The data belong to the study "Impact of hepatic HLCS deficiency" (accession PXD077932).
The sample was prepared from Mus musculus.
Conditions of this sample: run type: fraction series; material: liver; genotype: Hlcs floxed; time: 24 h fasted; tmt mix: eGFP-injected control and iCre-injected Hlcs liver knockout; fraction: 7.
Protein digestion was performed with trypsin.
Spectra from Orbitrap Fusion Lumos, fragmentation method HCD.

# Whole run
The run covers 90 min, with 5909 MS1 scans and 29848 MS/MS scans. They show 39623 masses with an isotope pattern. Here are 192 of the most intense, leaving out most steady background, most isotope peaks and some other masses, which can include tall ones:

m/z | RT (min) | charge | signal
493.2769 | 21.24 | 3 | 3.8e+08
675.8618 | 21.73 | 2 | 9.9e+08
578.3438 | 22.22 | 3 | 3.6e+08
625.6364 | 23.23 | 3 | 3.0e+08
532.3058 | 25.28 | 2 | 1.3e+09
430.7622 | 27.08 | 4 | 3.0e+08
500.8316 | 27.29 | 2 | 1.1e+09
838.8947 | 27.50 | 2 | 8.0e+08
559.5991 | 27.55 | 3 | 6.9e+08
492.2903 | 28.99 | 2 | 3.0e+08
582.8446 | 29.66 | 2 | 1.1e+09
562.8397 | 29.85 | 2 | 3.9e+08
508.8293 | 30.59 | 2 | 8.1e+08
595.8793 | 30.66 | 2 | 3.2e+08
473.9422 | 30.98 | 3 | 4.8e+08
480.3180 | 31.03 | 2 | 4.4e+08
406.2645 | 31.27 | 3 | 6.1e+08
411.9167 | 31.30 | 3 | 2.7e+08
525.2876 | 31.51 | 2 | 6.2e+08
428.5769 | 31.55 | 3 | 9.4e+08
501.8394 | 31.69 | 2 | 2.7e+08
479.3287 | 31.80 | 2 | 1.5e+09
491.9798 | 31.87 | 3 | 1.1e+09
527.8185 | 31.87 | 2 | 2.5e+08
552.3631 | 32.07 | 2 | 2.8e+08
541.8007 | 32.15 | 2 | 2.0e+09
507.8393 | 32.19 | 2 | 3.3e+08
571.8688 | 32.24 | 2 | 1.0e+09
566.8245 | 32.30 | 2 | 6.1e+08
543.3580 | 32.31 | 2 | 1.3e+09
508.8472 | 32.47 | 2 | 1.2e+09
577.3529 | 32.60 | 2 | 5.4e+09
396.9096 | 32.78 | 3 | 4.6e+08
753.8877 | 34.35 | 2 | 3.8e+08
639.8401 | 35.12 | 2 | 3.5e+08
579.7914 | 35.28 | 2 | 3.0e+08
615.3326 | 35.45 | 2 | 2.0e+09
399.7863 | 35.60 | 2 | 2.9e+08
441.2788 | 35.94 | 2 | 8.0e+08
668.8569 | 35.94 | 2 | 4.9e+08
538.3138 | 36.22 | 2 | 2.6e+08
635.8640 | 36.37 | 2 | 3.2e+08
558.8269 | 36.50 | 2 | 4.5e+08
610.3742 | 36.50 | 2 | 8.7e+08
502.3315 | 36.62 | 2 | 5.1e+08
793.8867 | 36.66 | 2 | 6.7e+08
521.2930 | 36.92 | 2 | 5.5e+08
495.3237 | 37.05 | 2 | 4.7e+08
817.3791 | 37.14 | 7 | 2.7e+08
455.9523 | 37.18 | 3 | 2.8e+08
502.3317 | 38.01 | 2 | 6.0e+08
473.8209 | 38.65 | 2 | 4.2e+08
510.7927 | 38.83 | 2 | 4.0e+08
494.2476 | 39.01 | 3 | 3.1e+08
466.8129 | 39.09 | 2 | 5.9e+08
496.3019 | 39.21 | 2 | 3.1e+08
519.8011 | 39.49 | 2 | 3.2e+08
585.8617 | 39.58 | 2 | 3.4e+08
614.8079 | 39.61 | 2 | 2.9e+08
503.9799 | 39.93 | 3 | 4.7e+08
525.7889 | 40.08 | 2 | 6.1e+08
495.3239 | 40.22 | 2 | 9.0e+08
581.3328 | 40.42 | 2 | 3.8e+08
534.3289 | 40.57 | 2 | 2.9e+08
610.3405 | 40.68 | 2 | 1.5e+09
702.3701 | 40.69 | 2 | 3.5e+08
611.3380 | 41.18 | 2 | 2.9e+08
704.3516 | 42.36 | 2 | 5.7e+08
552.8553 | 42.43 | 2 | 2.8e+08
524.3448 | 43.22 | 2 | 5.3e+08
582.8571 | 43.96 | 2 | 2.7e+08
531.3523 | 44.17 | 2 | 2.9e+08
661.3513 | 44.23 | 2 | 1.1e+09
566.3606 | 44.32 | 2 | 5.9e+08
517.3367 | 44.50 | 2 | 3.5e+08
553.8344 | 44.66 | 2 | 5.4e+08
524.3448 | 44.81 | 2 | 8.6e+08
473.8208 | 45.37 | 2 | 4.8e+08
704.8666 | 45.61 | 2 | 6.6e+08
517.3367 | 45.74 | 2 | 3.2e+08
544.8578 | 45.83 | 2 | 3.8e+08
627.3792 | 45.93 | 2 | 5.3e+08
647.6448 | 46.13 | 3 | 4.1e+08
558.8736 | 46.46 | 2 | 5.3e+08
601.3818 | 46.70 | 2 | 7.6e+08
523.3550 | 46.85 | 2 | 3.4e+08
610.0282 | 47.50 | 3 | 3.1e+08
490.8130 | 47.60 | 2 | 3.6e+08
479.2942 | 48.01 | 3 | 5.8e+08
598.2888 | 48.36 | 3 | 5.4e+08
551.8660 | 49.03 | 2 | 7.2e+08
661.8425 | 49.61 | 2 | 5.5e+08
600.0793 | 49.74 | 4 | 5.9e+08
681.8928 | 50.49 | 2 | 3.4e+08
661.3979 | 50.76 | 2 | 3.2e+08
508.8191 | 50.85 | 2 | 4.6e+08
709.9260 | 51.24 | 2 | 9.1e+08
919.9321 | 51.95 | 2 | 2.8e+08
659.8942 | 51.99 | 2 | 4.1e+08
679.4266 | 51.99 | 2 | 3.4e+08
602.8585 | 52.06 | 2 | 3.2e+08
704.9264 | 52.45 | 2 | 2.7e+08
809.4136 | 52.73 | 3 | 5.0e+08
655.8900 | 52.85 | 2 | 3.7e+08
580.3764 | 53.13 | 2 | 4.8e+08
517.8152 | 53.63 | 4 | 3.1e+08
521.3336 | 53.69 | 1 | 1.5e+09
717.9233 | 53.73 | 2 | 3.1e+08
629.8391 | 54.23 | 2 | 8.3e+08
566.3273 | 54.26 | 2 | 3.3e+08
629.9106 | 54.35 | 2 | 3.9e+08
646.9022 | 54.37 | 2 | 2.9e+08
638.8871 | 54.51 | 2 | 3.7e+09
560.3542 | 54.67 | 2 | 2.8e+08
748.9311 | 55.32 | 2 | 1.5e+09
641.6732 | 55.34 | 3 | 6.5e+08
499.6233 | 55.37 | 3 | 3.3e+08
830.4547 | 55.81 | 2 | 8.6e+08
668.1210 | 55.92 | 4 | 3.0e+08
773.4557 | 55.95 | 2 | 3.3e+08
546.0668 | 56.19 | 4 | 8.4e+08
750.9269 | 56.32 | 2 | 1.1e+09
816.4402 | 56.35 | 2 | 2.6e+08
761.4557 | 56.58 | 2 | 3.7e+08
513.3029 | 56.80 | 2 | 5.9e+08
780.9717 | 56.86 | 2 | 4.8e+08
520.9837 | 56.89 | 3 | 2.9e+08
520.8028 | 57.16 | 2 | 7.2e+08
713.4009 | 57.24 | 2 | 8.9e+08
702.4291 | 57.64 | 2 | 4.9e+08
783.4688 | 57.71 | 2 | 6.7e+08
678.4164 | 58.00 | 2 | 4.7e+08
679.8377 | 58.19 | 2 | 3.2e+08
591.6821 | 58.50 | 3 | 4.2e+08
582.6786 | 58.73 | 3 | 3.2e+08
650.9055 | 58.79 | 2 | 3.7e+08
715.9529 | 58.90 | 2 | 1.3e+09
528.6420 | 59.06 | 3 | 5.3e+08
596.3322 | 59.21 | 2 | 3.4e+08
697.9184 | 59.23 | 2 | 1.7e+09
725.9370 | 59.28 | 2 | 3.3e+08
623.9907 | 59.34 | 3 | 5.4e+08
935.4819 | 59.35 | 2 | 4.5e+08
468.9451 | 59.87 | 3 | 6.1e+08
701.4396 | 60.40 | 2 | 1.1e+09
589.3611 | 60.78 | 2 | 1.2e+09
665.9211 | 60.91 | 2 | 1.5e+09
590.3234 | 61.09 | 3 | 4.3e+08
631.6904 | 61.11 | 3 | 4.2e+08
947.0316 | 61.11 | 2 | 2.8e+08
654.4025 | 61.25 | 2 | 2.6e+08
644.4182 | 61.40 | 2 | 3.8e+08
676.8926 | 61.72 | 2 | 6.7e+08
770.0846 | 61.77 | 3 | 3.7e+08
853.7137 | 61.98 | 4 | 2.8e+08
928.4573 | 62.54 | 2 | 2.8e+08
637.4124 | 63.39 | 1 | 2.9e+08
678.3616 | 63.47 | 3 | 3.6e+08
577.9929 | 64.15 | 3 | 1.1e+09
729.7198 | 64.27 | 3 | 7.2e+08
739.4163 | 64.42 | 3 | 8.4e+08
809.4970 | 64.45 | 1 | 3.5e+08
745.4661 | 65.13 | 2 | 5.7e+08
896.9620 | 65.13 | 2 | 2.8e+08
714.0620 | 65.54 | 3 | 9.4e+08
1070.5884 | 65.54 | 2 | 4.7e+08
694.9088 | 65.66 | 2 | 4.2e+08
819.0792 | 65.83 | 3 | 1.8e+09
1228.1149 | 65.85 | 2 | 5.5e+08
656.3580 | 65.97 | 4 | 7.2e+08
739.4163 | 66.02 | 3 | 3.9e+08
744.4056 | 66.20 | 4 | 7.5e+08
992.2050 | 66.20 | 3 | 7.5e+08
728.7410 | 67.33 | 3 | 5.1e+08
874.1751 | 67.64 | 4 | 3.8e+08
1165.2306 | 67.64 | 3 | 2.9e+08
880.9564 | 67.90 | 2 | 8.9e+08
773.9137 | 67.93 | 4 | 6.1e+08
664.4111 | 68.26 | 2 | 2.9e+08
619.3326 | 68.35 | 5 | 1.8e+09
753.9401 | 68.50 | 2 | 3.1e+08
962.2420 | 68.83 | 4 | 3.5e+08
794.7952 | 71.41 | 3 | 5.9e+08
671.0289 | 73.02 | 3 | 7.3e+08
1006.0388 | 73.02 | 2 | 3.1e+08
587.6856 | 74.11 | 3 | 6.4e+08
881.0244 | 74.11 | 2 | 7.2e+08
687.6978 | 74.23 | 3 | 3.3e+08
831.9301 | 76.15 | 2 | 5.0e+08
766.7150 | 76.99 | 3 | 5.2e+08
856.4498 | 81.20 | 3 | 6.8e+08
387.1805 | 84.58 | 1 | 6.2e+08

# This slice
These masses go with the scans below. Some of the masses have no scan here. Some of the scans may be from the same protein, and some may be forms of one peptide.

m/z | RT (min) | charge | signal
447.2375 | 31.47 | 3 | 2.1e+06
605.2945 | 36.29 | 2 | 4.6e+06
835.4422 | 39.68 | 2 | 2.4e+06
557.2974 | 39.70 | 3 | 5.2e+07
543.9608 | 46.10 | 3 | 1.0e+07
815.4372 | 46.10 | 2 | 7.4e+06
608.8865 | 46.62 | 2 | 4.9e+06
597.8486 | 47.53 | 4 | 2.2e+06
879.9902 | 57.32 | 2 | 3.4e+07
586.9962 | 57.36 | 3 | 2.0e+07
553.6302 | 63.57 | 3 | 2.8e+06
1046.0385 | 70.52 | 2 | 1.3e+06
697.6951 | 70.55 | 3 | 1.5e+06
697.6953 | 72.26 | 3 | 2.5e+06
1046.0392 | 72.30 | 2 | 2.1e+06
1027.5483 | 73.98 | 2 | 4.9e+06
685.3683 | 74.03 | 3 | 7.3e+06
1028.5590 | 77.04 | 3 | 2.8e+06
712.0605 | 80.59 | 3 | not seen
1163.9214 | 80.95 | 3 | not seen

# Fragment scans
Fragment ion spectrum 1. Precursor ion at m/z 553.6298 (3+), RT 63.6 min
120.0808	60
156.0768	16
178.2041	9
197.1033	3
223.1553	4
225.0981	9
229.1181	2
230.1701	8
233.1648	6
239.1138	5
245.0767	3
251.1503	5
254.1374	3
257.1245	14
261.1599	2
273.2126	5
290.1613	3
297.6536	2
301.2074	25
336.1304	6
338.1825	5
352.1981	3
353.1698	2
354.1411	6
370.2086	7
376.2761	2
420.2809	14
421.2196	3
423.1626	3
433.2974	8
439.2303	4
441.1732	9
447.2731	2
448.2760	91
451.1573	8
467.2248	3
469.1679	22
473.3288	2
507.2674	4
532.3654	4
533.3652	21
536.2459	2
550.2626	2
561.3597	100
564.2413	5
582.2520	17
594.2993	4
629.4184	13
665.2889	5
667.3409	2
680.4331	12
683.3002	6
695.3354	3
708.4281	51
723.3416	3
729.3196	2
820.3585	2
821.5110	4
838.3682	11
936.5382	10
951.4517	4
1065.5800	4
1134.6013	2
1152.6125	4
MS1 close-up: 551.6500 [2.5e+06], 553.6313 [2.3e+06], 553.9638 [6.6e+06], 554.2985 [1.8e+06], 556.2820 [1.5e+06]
Proposed peptides:
1) (tmt)-AFIFIDESHITH (99%)
Source protein: Murinoglobulin-1 (Mug1, P28665) (or a close relative)
Fragment assignments: {"156.0768": "y1", "257.1245": "y2", "370.2086": "y3", "507.2674": "y4", "254.1374": "y4 2+", "594.2993": "y5", "297.6536": "y5 2+", "723.3416": "y6", "838.3682": "y7", "951.4517": "y8", "301.2074": "b1", "448.2760": "b2", "561.3597": "b3", "708.4281": "b4", "821.5110": "b5", "936.5382": "b6", "1065.5800": "b7", "1152.6125": "b8", "239.1138": "y2-H2O", "352.1981": "y3-H2O", "353.1698": "y6-H2O 2+", "820.3585": "y7-H2O", "467.2248": "y8-H2O 2+", "1134.6013": "b8-H2O", "273.2126": "a1", "420.2809": "a2", "533.3652": "a3", "680.4331": "a4", "197.1033": "int SH-CO", "223.1553": "int HI-CO", "225.0981": "int SH", "229.1181": "int ID", "233.1648": "int FI-CO", "245.0767": "int DE", "251.1503": "int HI", "261.1599": "int FI", "336.1304": "int ESH-H2O", "338.1825": "int SHI", "354.1411": "int ESH", "439.2303": "int SHIT", "469.1679": "int DESH", "120.0808": "Imm-F", "230.1701": "tag ion"}

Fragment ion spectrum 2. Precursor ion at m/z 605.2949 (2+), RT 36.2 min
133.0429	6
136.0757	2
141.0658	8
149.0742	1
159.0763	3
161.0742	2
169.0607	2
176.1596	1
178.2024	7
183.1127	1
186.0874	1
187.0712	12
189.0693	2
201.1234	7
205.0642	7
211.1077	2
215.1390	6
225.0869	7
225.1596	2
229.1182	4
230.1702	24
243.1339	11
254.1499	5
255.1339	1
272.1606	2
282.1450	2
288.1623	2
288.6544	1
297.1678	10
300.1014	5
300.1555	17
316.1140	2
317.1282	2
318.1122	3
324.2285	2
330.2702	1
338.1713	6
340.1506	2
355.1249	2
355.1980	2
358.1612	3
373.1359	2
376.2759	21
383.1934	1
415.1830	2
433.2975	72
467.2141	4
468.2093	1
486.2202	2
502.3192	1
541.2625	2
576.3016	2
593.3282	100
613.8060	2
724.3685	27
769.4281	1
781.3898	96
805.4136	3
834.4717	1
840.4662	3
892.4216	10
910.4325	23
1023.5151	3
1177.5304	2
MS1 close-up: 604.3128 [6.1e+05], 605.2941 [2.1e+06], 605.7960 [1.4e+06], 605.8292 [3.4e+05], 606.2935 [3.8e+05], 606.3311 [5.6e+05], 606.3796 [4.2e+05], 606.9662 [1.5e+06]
Proposed peptides:
1) ADLEGMC(cam)GK(tmt) (99%)
Source protein: Xanthine dehydrogenase/oxidase (Xdh, Q00519)
Fragment assignments: {"376.2759": "y1", "433.2975": "y2", "593.3282": "y3", "724.3685": "y4", "781.3898": "y5", "910.4325": "y6", "1023.5151": "y7", "187.0712": "b2", "300.1555": "b3", "486.2202": "b5", "576.3016": "y3-NH3", "892.4216": "y6-H2O", "169.0607": "b2-H2O", "282.1450": "b3-H2O", "468.2093": "b5-H2O", "159.0763": "a2", "272.1606": "a3", "161.0742": "int GM-CO", "189.0693": "int GM", "201.1234": "int DL-CO", "215.1390": "int LE-CO", "229.1182": "int DL", "243.1339": "int LE", "300.1014": "int EGM-H2O", "318.1122": "int EGM", "340.1506": "int DLE-H2O", "358.1612": "int DLE", "415.1830": "int DLEG", "133.0429": "Imm-C(cam)", "230.1702": "tag ion"}

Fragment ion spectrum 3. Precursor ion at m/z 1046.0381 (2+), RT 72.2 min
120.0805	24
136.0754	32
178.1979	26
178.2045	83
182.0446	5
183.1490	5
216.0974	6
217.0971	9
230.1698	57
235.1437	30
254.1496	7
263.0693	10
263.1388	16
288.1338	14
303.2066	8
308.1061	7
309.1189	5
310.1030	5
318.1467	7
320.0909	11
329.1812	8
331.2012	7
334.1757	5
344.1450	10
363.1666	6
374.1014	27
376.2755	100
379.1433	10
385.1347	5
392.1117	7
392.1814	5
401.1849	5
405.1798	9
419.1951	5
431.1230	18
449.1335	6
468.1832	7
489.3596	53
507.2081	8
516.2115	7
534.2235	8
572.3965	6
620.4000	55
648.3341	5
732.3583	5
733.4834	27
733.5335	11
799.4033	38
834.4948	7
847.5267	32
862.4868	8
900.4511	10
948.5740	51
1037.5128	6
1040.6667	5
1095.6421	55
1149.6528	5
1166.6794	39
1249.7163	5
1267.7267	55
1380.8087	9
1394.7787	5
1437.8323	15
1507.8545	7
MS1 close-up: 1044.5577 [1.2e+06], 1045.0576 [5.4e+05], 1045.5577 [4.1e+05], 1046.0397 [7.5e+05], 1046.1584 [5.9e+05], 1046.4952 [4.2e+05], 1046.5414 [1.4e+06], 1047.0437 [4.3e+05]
Proposed peptides:
1) YVEDM(ox)GLTAFTNLMIK(tmt) (99%)
Source protein: Murinoglobulin-1 (Mug1, P28665)
Fragment assignments: {"376.2755": "y1", "489.3596": "y2", "620.4000": "y3", "733.4834": "y4", "847.5267": "y5", "948.5740": "y6", "1095.6421": "y7", "1166.6794": "y8", "1267.7267": "y9", "1380.8087": "y10", "1437.8323": "y11", "263.1388": "b2", "392.1814": "b3", "507.2081": "b4", "1149.6528": "y8-NH3", "1249.7163": "y9-H2O", "235.1437": "a2", "216.0974": "int TN", "263.0693": "int DM(ox)", "318.1467": "int M(ox)GL", "320.0909": "int DM(ox)G", "329.1812": "int TNL", "344.1450": "int VED", "363.1666": "int FTN", "374.1014": "int EDM(ox)-H2O", "392.1117": "int EDM(ox)", "419.1951": "int M(ox)GLT", "449.1335": "int EDM(ox)G", "120.0805": "Imm-F", "136.0754": "Imm-Y", "230.1698": "tag ion"}

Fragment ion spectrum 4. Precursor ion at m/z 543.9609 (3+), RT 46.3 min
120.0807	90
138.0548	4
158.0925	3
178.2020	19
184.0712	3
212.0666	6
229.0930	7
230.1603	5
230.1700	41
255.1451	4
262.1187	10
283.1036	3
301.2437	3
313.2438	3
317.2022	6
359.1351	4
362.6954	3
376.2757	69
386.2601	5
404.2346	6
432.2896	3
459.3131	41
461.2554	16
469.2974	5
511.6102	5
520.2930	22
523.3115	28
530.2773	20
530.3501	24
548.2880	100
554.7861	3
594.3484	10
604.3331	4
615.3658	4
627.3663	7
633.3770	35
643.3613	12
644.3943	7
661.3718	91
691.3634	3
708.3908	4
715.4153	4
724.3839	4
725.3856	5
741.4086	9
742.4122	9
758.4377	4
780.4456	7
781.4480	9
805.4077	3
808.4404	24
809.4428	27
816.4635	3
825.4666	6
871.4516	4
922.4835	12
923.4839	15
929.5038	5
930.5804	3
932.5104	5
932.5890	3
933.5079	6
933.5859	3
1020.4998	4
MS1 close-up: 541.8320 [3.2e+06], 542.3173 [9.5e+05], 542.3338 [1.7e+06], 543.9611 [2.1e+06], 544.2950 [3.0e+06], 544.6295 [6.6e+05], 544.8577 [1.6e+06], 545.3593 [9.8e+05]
Proposed peptides:
1) (tmt)-SSGSLFNNAM(ox)K(tmt) (99%)
Source protein: Murinoglobulin-1 (Mug1, P28665)
Fragment assignments: {"376.2757": "y1", "523.3115": "y2", "594.3484": "y3", "708.3908": "y4", "317.2022": "b1", "404.2346": "b2", "461.2554": "b3", "548.2880": "b4", "661.3718": "b5", "808.4404": "b6", "922.4835": "b7", "459.3131": "y2-CH4SO", "530.3501": "y3-CH4SO", "644.3943": "y4-CH4SO", "691.3634": "y4-NH3", "758.4377": "y5-CH4SO", "805.4077": "y5-NH3", "530.2773": "b4-H2O", "643.3613": "b5-H2O", "520.2930": "a4", "633.3770": "a5", "780.4456": "a6", "229.0930": "int NN", "262.1187": "int FN", "120.0807": "Imm-F", "230.1700": "tag ion"}

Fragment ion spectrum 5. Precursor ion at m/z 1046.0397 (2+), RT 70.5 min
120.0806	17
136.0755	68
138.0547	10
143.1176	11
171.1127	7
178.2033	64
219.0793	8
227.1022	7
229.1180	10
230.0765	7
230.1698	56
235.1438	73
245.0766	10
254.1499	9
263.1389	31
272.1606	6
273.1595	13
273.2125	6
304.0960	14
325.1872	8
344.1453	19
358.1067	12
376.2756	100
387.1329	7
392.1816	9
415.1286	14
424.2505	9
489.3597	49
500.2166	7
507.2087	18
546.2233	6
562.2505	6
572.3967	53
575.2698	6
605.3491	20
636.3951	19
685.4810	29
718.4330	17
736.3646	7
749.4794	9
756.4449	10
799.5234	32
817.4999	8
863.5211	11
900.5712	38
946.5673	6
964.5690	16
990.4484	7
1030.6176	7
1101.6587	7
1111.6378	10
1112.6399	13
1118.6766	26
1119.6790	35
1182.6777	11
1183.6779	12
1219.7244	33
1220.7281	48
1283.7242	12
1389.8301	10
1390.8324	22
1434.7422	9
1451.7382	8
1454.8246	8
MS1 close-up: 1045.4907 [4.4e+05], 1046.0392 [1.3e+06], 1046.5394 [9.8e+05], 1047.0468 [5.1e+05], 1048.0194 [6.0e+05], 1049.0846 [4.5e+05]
Same precursor as scan 3, but 2 min earlier. A modification may sit on another residue here, which would move the fragments between the two sites. Shared peaks include scan 3's b2, b3, b4, y1 and y2.
Proposed peptides:
1) YVEDMGLTAFTNLM(ox)IK(tmt) (99%)
Source protein: Murinoglobulin-1 (Mug1, P28665)
Fragment assignments: {"376.2756": "y1", "489.3597": "y2", "636.3951": "y3", "749.4794": "y4", "863.5211": "y5", "964.5690": "y6", "1111.6378": "y7", "1182.6777": "y8", "1283.7242": "y9", "263.1389": "b2", "392.1816": "b3", "507.2087": "b4", "572.3967": "y3-CH4SO", "685.4810": "y4-CH4SO", "799.5234": "y5-CH4SO", "900.5712": "y6-CH4SO", "946.5673": "y6-H2O", "1118.6766": "y8-CH4SO", "1219.7244": "y9-CH4SO", "1389.8301": "y11-CH4SO", "235.1438": "a2", "254.1499": "int GLT-H2O", "272.1606": "int GLT", "304.0960": "int DMG", "344.1453": "int VED", "120.0806": "Imm-F", "136.0755": "Imm-Y", "230.1698": "tag ion", "1112.6399": "y7 isotope", "1119.6790": "y8-CH4SO isotope", "1183.6779": "y8 isotope", "1220.7281": "y9-CH4SO isotope"}

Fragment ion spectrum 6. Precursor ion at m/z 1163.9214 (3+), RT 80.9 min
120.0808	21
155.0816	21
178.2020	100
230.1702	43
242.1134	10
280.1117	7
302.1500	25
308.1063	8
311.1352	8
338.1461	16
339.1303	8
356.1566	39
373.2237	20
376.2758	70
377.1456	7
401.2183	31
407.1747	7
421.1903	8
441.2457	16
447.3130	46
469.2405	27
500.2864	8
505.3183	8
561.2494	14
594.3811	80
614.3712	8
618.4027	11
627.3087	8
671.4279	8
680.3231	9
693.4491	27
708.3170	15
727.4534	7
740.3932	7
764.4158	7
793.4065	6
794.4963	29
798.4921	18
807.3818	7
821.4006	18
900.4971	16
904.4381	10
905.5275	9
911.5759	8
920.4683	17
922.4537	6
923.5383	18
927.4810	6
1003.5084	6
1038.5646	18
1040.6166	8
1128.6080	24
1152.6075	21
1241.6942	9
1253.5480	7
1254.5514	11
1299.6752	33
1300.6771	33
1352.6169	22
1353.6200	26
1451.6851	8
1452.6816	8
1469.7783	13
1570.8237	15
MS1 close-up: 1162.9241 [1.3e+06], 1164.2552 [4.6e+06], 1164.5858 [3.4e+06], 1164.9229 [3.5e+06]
Proposed peptides:
1) VPGFVC(cam)FLTSEDVPGSNITGIFNDETVFAK(tmt) (99%)
Source protein: Xanthine dehydrogenase/oxidase (Xdh, Q00519)
Fragment assignments: {"376.2758": "y1", "447.3130": "y2", "594.3811": "y3", "693.4491": "y4", "794.4963": "y5", "923.5383": "y6", "1038.5646": "y7", "1152.6075": "y8", "1299.6752": "y9", "1469.7783": "y11", "1570.8237": "y12", "401.2183": "b4", "500.2864": "b5", "807.3818": "b7", "920.4683": "b8", "1352.6169": "b12", "1451.6851": "b13", "905.5275": "y6-H2O", "1003.5084": "b9-H2O", "373.2237": "a4", "155.0816": "int PG", "242.1134": "int PGS", "280.1117": "int C(cam)F-CO", "302.1500": "int PGF", "308.1063": "int C(cam)F", "356.1566": "int PGSN", "377.1456": "int FND", "407.1747": "int FVC(cam)", "421.1903": "int C(cam)FL", "469.2405": "int PGSNI", "561.2494": "int PGFVC(cam)", "708.3170": "int PGFVC(cam)F", "120.0808": "Imm-F", "230.1702": "tag ion", "1300.6771": "y9 isotope", "1353.6200": "b12 isotope", "1452.6816": "b13 isotope"}

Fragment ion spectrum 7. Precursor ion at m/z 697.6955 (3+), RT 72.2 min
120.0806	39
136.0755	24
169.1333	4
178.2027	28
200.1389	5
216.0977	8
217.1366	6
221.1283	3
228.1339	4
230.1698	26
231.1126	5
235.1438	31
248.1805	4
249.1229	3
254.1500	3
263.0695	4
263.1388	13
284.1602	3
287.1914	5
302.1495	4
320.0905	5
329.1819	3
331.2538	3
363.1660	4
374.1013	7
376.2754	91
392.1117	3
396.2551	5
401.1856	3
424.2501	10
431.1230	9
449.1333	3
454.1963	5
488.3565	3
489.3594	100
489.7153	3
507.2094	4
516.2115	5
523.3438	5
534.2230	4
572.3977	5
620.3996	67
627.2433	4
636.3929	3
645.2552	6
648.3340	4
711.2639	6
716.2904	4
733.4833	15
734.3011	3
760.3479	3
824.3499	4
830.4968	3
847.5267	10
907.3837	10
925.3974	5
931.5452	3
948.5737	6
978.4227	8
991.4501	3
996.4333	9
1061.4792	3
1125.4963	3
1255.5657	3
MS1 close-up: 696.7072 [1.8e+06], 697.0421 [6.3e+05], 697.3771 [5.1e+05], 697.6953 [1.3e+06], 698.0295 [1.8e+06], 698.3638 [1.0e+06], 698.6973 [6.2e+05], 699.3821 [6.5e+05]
Same neutral mass as scan 5, in a different charge state, but 2 min later. A modification may sit on another residue here, which would move the fragments between the two sites. The peaks in common include scan 5's b2, b4, y1 and y2.
Proposed peptides:
1) YVEDM(ox)GLTAFTNLMIK(tmt) (99%)
Source protein: Murinoglobulin-1 (Mug1, P28665)
Fragment assignments: {"376.2754": "y1", "489.3594": "y2", "620.3996": "y3", "733.4833": "y4", "847.5267": "y5", "948.5737": "y6", "263.1388": "b2", "507.2094": "b4", "711.2639": "b6", "824.3499": "b7", "925.3974": "b8", "996.4333": "b9", "830.4968": "y5-NH3", "931.5452": "y6-NH3", "760.3479": "b7-CH4SO", "907.3837": "b8-H2O", "978.4227": "b9-H2O", "1125.4963": "b10-H2O", "235.1438": "a2", "200.1389": "int NL-CO", "216.0977": "int TN", "221.1283": "int FT-CO", "228.1339": "int NL", "231.1126": "int FT-H2O", "249.1229": "int FT", "263.0695": "int DM(ox)", "320.0905": "int DM(ox)G", "329.1819": "int TNL", "363.1660": "int FTN", "374.1013": "int EDM(ox)-H2O", "392.1117": "int EDM(ox)", "449.1333": "int EDM(ox)G", "120.0806": "Imm-F", "136.0755": "Imm-Y", "230.1698": "tag ion"}

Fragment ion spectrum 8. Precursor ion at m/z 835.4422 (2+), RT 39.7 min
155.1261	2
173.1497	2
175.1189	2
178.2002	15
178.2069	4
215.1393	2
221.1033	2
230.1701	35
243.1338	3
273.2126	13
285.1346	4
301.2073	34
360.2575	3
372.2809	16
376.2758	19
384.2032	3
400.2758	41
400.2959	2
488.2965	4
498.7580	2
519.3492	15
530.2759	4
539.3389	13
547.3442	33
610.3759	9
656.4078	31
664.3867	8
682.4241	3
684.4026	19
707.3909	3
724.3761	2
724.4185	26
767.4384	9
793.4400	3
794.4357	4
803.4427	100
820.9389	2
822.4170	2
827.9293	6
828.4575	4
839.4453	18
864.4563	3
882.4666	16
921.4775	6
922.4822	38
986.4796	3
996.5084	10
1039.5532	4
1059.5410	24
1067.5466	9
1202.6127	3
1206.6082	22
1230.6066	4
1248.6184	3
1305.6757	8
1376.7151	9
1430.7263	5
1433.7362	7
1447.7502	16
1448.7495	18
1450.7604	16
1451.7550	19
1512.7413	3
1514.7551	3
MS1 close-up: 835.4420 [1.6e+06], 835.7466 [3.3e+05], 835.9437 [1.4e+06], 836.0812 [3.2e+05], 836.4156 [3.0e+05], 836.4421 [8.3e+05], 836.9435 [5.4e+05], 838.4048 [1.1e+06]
Proposed peptides:
1) (tmt)-AVFHM(ox)DNAYK(tmt) (99%)
Source protein: Xanthine dehydrogenase/oxidase (Xdh, Q00519)
Fragment assignments: {"376.2758": "y1", "539.3389": "y2", "610.3759": "y3", "724.4185": "y4", "839.4453": "y5", "986.4796": "y6", "301.2073": "b1", "400.2758": "b2", "547.3442": "b3", "684.4026": "b4", "707.3909": "y4-NH3", "822.4170": "y5-NH3", "922.4822": "y6-CH4SO", "1059.5410": "y7-CH4SO", "1206.6082": "y8-CH4SO", "1305.6757": "y9-CH4SO", "767.4384": "b5-CH4SO", "882.4666": "b6-CH4SO", "996.5084": "b7-CH4SO", "1067.5466": "b8-CH4SO", "1230.6066": "b9-CH4SO", "273.2126": "a1", "372.2809": "a2", "519.3492": "a3", "656.4078": "a4", "803.4427": "p-CH4SO 2+", "384.2032": "int VFH", "230.1701": "tag ion"}

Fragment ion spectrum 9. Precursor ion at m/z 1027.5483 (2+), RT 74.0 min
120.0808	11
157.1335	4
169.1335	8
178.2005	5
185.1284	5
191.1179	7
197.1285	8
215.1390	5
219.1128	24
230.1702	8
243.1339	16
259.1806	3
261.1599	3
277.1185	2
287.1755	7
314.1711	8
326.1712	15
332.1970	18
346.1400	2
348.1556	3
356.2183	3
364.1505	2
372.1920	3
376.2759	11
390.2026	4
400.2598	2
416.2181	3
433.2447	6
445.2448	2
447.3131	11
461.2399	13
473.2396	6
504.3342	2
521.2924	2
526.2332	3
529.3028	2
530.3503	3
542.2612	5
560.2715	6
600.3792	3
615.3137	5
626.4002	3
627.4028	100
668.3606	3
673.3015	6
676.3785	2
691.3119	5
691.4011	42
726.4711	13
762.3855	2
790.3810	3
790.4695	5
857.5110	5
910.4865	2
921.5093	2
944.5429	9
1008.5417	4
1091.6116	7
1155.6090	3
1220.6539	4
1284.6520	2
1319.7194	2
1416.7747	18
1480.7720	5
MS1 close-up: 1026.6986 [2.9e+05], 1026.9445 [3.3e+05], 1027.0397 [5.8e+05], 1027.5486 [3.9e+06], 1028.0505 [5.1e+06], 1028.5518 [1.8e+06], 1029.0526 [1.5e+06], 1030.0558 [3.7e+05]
Proposed peptides:
1) FALEIPVEFSMVPM(ox)AK(tmt) (95%)
Source protein: Murinoglobulin-1 (Mug1, P28665)
Fragment assignments: {"376.2759": "y1", "447.3131": "y2", "691.4011": "y4", "790.4695": "y5", "921.5093": "y6", "1008.5417": "y7", "1155.6090": "y8", "1284.6520": "y9", "1480.7720": "y11", "219.1128": "b2", "332.1970": "b3", "461.2399": "b4", "530.3503": "y3-CH4SO", "627.4028": "y4-CH4SO", "726.4711": "y5-CH4SO", "857.5110": "y6-CH4SO", "944.5429": "y7-CH4SO", "1091.6116": "y8-CH4SO", "1220.6539": "y9-CH4SO", "1319.7194": "y10-CH4SO", "1416.7747": "y11-CH4SO", "191.1179": "a2", "433.2447": "a4", "314.1711": "int ALE", "326.1712": "int PVE", "346.1400": "int EFS-H2O", "356.2183": "int LEI", "364.1505": "int EFS", "473.2396": "int PVEF", "560.2715": "int PVEFS", "691.3119": "int PVEFSM", "120.0808": "Imm-F", "230.1702": "tag ion"}

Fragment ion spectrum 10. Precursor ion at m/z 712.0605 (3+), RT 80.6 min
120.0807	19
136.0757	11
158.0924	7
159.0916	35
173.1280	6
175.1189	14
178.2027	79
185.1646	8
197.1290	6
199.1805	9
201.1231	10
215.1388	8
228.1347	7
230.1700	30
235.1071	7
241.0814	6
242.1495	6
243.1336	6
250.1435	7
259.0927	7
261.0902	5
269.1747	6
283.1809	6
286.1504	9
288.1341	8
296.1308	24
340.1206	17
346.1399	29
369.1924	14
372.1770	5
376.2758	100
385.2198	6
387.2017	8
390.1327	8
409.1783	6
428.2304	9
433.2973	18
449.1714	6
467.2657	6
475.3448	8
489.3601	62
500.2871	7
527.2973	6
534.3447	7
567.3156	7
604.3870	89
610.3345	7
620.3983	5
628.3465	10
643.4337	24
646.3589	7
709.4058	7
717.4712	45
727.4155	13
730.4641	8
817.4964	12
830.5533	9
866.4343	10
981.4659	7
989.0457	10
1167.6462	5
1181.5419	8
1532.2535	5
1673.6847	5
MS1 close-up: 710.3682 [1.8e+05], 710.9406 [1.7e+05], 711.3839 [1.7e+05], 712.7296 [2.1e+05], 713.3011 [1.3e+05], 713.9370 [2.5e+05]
Proposed peptides:
1) VTWIQVSTMEELLDLK(tmt) (99%)
Source protein: Xanthine dehydrogenase/oxidase (Xdh, Q00519)
Fragment assignments: {"376.2758": "y1", "489.3601": "y2", "604.3870": "y3", "717.4712": "y4", "830.5533": "y5", "201.1231": "b2", "387.2017": "b3", "500.2871": "b4", "628.3465": "b5", "727.4155": "b6", "369.1924": "b3-H2O", "709.4058": "b6-H2O", "173.1280": "a2", "215.1388": "int EL-CO", "228.1347": "int QV", "241.0814": "int EE-H2O", "242.1495": "int IQ", "243.1336": "int EL", "259.0927": "int EE", "261.0902": "int ME", "288.1341": "int TW", "372.1770": "int EEL", "390.1327": "int MEE", "428.2304": "int WIQ", "449.1714": "int STME", "527.2973": "int WIQV", "159.0916": "Imm-W", "230.1700": "tag ion"}

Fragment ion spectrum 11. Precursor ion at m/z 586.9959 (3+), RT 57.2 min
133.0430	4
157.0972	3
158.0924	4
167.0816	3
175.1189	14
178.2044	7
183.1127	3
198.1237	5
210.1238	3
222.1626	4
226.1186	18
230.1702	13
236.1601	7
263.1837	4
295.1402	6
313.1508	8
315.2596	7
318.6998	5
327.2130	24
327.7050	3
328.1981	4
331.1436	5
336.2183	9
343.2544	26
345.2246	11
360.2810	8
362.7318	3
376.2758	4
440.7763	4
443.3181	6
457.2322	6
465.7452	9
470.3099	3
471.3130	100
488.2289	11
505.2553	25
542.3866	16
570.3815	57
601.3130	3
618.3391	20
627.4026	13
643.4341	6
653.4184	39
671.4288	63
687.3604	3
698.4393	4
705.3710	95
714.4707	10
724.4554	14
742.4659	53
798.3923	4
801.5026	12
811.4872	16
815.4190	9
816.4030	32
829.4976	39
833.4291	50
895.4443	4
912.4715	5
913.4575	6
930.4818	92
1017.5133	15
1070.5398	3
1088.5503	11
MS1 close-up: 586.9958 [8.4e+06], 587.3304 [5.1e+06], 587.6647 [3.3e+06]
Proposed peptides:
1) (tmt)-LQVTASPQSLC(cam)GLR (99%)
Source protein: Murinoglobulin-1 (Mug1, P28665) (or a close relative)
Fragment assignments: {"175.1189": "y1", "345.2246": "y3", "505.2553": "y4", "618.3391": "y5", "705.3710": "y6", "833.4291": "y7", "930.4818": "y8", "465.7452": "y8 2+", "1017.5133": "y9", "1088.5503": "y10", "343.2544": "b1", "471.3130": "b2", "570.3815": "b3", "671.4288": "b4", "742.4659": "b5", "829.4976": "b6", "158.0924": "y1-NH3", "327.2130": "y3-H2O", "328.1981": "y3-NH3", "488.2289": "y4-NH3", "601.3130": "y5-NH3", "687.3604": "y6-H2O", "815.4190": "y7-H2O", "816.4030": "y7-NH3", "912.4715": "y8-H2O", "913.4575": "y8-NH3", "457.2322": "y8-NH3 2+", "1070.5398": "y10-H2O", "653.4184": "b4-H2O", "724.4554": "b5-H2O", "811.4872": "b6-H2O", "315.2596": "a1", "443.3181": "a2", "542.3866": "a3", "643.4341": "a4", "714.4707": "a5", "801.5026": "a6", "198.1237": "int PQ-CO", "226.1186": "int PQ", "295.1402": "int SPQ-H2O", "313.1508": "int SPQ", "331.1436": "int LC(cam)G", "133.0430": "Imm-C(cam)", "230.1702": "tag ion"}

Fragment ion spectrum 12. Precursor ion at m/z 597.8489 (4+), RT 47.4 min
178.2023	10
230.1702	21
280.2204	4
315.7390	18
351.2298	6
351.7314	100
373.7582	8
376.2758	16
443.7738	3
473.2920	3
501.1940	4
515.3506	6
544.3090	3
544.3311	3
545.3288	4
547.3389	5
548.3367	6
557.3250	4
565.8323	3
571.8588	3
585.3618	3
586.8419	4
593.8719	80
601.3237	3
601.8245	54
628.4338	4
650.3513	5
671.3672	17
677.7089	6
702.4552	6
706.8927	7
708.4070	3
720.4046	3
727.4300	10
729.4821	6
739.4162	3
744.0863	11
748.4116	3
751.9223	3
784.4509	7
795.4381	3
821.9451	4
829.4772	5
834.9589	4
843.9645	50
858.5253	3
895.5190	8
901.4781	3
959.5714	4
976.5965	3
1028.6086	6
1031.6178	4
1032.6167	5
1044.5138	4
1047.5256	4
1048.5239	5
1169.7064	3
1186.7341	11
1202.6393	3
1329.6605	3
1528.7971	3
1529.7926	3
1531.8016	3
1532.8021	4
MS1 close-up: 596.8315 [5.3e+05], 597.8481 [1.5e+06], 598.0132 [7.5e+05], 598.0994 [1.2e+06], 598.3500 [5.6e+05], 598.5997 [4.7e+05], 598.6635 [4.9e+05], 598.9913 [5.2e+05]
Proposed peptides:
1) (tmt)-K(tmt)DPSSNDPLTETIRK(tmt) (99%)
Source protein: Murinoglobulin-1 (Mug1, P28665)
Fragment assignments: {"376.2758": "y1", "373.7582": "y4 2+", "976.5965": "y6", "1186.7341": "y8", "593.8719": "y8 2+", "708.4070": "y10 2+", "751.9223": "y11 2+", "795.4381": "y12 2+", "843.9645": "y13 2+", "901.4781": "y14 2+", "601.3237": "y14 3+", "702.4552": "b2", "351.7314": "b2 2+", "443.7738": "b4 2+", "544.3090": "b6 2+", "1202.6393": "b7", "601.8245": "b7 2+", "650.3513": "b8 2+", "706.8927": "b9 2+", "821.9451": "b11 2+", "515.3506": "y2-NH3", "628.4338": "y3-NH3", "729.4821": "y4-NH3", "858.5253": "y5-NH3", "959.5714": "y6-NH3", "1169.7064": "y8-NH3", "585.3618": "y8-NH3 2+", "834.9589": "y13-H2O 2+", "748.4116": "b10-H2O 2+", "501.1940": "int PSSND", "230.1702": "tag ion"}

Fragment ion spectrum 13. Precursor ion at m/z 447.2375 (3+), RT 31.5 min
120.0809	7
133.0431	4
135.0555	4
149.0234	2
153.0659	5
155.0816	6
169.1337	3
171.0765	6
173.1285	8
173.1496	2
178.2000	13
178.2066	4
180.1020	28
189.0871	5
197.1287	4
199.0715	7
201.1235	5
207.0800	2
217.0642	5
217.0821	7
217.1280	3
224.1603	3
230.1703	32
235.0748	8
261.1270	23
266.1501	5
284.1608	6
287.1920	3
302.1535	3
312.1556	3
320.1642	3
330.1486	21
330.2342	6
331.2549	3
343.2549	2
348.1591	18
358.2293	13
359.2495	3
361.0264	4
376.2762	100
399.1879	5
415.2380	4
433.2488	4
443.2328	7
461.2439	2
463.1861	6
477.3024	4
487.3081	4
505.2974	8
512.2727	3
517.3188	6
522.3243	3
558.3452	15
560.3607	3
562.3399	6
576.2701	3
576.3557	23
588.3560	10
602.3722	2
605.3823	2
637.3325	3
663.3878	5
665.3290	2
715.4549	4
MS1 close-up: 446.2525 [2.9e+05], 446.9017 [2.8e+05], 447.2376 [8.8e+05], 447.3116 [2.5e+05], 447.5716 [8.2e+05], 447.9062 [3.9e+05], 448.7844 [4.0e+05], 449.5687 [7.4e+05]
Proposed peptides:
1) IM(ox)SIDTSEAK(tmt) (99%)
Source protein: Xanthine dehydrogenase/oxidase (Xdh, Q00519)
Fragment assignments: {"376.2762": "y1", "224.1603": "y2 2+", "576.3557": "y3", "663.3878": "y4", "261.1270": "b2", "348.1591": "b3", "461.2439": "b4", "576.2701": "b5", "359.2495": "y1-NH3", "558.3452": "y3-H2O", "197.1287": "b2-CH4SO", "284.1608": "b3-CH4SO", "330.1486": "b3-H2O", "443.2328": "b4-H2O", "512.2727": "b5-CH4SO", "320.1642": "a3", "433.2488": "a4", "171.0765": "int TS-H2O", "173.1285": "int SI-CO", "189.0871": "int TS", "199.0715": "int DT-H2O", "201.1235": "int SI", "207.0800": "int M(ox)S-CO", "217.0642": "int M(ox)S-H2O", "217.0821": "int DT", "235.0748": "int M(ox)S", "463.1861": "int M(ox)SID", "230.1703": "tag ion"}

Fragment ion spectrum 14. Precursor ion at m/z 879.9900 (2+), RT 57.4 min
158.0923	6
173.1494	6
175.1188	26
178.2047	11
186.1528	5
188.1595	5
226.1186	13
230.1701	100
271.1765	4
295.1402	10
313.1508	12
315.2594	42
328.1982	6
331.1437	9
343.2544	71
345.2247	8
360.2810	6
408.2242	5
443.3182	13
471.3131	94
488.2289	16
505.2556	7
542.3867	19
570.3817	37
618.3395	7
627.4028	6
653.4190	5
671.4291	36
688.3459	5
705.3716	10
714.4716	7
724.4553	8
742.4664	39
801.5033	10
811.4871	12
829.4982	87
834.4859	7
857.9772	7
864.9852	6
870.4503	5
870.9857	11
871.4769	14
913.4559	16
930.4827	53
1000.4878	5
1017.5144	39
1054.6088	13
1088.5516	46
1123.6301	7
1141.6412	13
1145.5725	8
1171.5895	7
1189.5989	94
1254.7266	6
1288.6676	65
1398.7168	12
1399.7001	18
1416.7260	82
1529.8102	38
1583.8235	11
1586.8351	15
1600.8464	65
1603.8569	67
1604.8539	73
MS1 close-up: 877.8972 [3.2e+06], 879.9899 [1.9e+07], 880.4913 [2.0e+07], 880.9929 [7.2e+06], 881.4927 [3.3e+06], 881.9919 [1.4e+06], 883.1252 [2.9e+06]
The same neutral mass as scan 11, in a different charge state and at about the same time. Recurring here: scan 11's y1, y3, y4, y5, y6, y8, y9 and y10.
Proposed peptides:
1) (tmt)-LQVTASPQSLC(cam)GLR (99%)
Source protein: Murinoglobulin-1 (Mug1, P28665) (or a close relative)
Fragment assignments: {"175.1188": "y1", "345.2247": "y3", "505.2556": "y4", "618.3395": "y5", "705.3716": "y6", "930.4827": "y8", "1017.5144": "y9", "1088.5516": "y10", "1189.5989": "y11", "1288.6676": "y12", "1416.7260": "y13", "343.2544": "b1", "471.3131": "b2", "570.3817": "b3", "671.4291": "b4", "742.4664": "b5", "829.4982": "b6", "1054.6088": "b8", "1141.6412": "b9", "1254.7266": "b10", "158.0923": "y1-NH3", "271.1765": "y2-NH3", "328.1982": "y3-NH3", "488.2289": "y4-NH3", "688.3459": "y6-NH3", "913.4559": "y8-NH3", "1000.4878": "y9-NH3", "1171.5895": "y11-H2O", "1398.7168": "y13-H2O", "1399.7001": "y13-NH3", "653.4190": "b4-H2O", "724.4553": "b5-H2O", "811.4871": "b6-H2O", "1123.6301": "b9-H2O", "315.2594": "a1", "443.3182": "a2", "542.3867": "a3", "714.4716": "a5", "801.5033": "a6", "870.9857": "p-H2O 2+", "871.4769": "p-NH3 2+", "226.1186": "int PQ", "295.1402": "int SPQ-H2O", "313.1508": "int SPQ", "331.1437": "int LC(cam)G", "230.1701": "tag ion"}

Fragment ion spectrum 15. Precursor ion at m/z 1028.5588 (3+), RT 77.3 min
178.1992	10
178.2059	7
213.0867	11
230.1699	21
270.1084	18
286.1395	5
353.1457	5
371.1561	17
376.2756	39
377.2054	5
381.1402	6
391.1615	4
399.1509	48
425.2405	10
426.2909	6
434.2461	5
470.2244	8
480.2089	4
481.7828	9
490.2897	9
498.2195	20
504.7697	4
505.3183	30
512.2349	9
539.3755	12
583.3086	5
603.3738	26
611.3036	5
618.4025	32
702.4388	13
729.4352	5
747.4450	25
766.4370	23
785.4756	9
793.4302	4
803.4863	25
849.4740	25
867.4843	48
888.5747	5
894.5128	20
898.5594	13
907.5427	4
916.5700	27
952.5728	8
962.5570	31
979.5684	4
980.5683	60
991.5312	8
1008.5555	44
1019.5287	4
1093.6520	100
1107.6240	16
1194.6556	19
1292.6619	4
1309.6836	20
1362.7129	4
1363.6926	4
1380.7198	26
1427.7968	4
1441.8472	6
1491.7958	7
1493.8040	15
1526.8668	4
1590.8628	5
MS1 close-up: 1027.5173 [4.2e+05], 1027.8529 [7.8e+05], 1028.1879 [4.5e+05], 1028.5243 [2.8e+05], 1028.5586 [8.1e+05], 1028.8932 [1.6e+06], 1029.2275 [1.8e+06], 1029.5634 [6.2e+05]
Proposed peptides:
1) (tmt)-M(ox)LIYTILPDGEVIADSVNFEIEK(tmt) (99%)
Source protein: Murinoglobulin-1 (Mug1, P28665) (or a close relative)
Fragment assignments: {"376.2756": "y1", "505.3183": "y2", "618.4025": "y3", "747.4450": "y4", "894.5128": "y5", "1008.5555": "y6", "1107.6240": "y7", "1194.6556": "y8", "1309.6836": "y9", "1380.7198": "y10", "1493.8040": "y11", "377.2054": "b1", "490.2897": "b2", "603.3738": "b3", "766.4370": "b4", "867.4843": "b5", "980.5683": "b6", "1093.6520": "b7", "1491.7958": "b11", "1590.8628": "b12", "729.4352": "y4-H2O", "991.5312": "y6-NH3", "1292.6619": "y9-NH3", "1362.7129": "y10-H2O", "1363.6926": "y10-NH3", "426.2909": "b2-CH4SO", "539.3755": "b3-CH4SO", "702.4388": "b4-CH4SO", "803.4863": "b5-CH4SO", "849.4740": "b5-H2O", "916.5700": "b6-CH4SO", "962.5570": "b6-H2O", "1427.7968": "b11-CH4SO", "1526.8668": "b12-CH4SO", "952.5728": "a6", "213.0867": "int PD", "270.1084": "int PDG", "286.1395": "int GEV", "391.1615": "int NFE", "399.1509": "int PDGE", "498.2195": "int PDGEV", "611.3036": "int PDGEVI", "230.1699": "tag ion"}

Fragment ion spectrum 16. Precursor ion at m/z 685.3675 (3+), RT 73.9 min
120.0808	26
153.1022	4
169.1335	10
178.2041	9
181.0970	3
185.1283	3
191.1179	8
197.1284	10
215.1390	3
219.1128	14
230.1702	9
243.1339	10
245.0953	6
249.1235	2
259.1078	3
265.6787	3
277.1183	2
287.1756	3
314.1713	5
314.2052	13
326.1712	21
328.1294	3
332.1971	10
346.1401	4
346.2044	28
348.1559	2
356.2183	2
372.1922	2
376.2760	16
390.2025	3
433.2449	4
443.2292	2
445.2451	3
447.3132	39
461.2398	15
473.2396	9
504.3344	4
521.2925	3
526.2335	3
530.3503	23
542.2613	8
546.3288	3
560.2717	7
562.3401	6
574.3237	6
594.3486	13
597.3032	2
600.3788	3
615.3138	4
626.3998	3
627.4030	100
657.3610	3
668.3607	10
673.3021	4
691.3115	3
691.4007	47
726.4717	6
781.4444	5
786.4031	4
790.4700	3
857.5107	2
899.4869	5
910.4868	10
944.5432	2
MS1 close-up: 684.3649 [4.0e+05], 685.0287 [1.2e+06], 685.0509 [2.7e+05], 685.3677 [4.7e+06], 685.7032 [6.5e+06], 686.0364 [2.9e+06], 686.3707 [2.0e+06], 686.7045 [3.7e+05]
Same neutral mass as scan 9, in a different charge state and at about the same time. The peaks in common include scan 9's b2, b3, b4, y1, y2, y4 and y5.
Proposed peptides:
1) FALEIPVEFSMVPM(ox)AK(tmt) (99%)
Source protein: Murinoglobulin-1 (Mug1, P28665)
Fragment assignments: {"376.2760": "y1", "447.3132": "y2", "594.3486": "y3", "691.4007": "y4", "346.2044": "y4 2+", "790.4700": "y5", "219.1128": "b2", "332.1971": "b3", "461.2398": "b4", "574.3237": "b5", "899.4869": "b8", "530.3503": "y3-CH4SO", "627.4030": "y4-CH4SO", "314.2052": "y4-CH4SO 2+", "726.4717": "y5-CH4SO", "857.5107": "y6-CH4SO", "944.5432": "y7-CH4SO", "443.2292": "b4-H2O", "191.1179": "a2", "433.2449": "a4", "546.3288": "a5", "314.1713": "int ALE", "326.1712": "int PVE", "356.2183": "int LEI", "473.2396": "int PVEF", "560.2717": "int PVEFS", "691.3115": "int PVEFSM", "120.0808": "Imm-F", "230.1702": "tag ion"}

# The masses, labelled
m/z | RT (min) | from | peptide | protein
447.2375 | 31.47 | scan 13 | IM(ox)SIDTSEAK(tmt) | Xdh
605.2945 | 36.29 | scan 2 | ADLEGMC(cam)GK(tmt) | Xdh
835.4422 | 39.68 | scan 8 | (tmt)-AVFHM(ox)DNAYK(tmt) | Xdh
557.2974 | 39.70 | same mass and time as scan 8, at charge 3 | (tmt)-AVFHM(ox)DNAYK(tmt) | Xdh
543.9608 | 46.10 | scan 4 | (tmt)-SSGSLFNNAM(ox)K(tmt) | Mug1
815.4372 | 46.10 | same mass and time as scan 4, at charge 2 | (tmt)-SSGSLFNNAM(ox)K(tmt) | Mug1
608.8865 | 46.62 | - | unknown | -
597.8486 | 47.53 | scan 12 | (tmt)-K(tmt)DPSSNDPLTETIRK(tmt) | Mug1
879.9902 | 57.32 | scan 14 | (tmt)-LQVTASPQSLC(cam)GLR | Mug1 (or a close relative)
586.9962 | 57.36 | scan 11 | (tmt)-LQVTASPQSLC(cam)GLR | Mug1 (or a close relative)
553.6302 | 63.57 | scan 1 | (tmt)-AFIFIDESHITH | Mug1 (or a close relative)
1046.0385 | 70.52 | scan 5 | YVEDMGLTAFTNLM(ox)IK(tmt) | Mug1
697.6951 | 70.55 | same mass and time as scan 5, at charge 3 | YVEDMGLTAFTNLM(ox)IK(tmt) | Mug1
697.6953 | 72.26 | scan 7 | YVEDM(ox)GLTAFTNLMIK(tmt) | Mug1
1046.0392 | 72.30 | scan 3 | YVEDM(ox)GLTAFTNLMIK(tmt) | Mug1
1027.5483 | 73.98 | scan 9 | FALEIPVEFSMVPM(ox)AK(tmt) | Mug1
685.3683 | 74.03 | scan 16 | FALEIPVEFSMVPM(ox)AK(tmt) | Mug1
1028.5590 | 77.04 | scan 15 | (tmt)-M(ox)LIYTILPDGEVIADSVNFEIEK(tmt) | Mug1 (or a close relative)
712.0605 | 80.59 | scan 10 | VTWIQVSTMEELLDLK(tmt) | Xdh
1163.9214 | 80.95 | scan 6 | VPGFVC(cam)FLTSEDVPGSNITGIFNDETVFAK(tmt) | Xdh

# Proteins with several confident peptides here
- Scans 1, 3, 4, 5, 7, 9, 11, 12, 14, 15 and 16: 7 peptides of Murinoglobulin-1 (Mug1, P28665). These scans cover residues 516-554, 577-590, 660-675, 721-735, 1056-1067 and 1084-1094 of its 1476 residues. 3 of the peptides could also come from a close relative.
- Scans 2, 6, 8, 10 and 13: 5 peptides of Xanthine dehydrogenase/oxidase (Xdh, Q00519). These scans cover residues 236-251, 532-540, 620-629, 631-660 and 884-893 of its 1335 residues.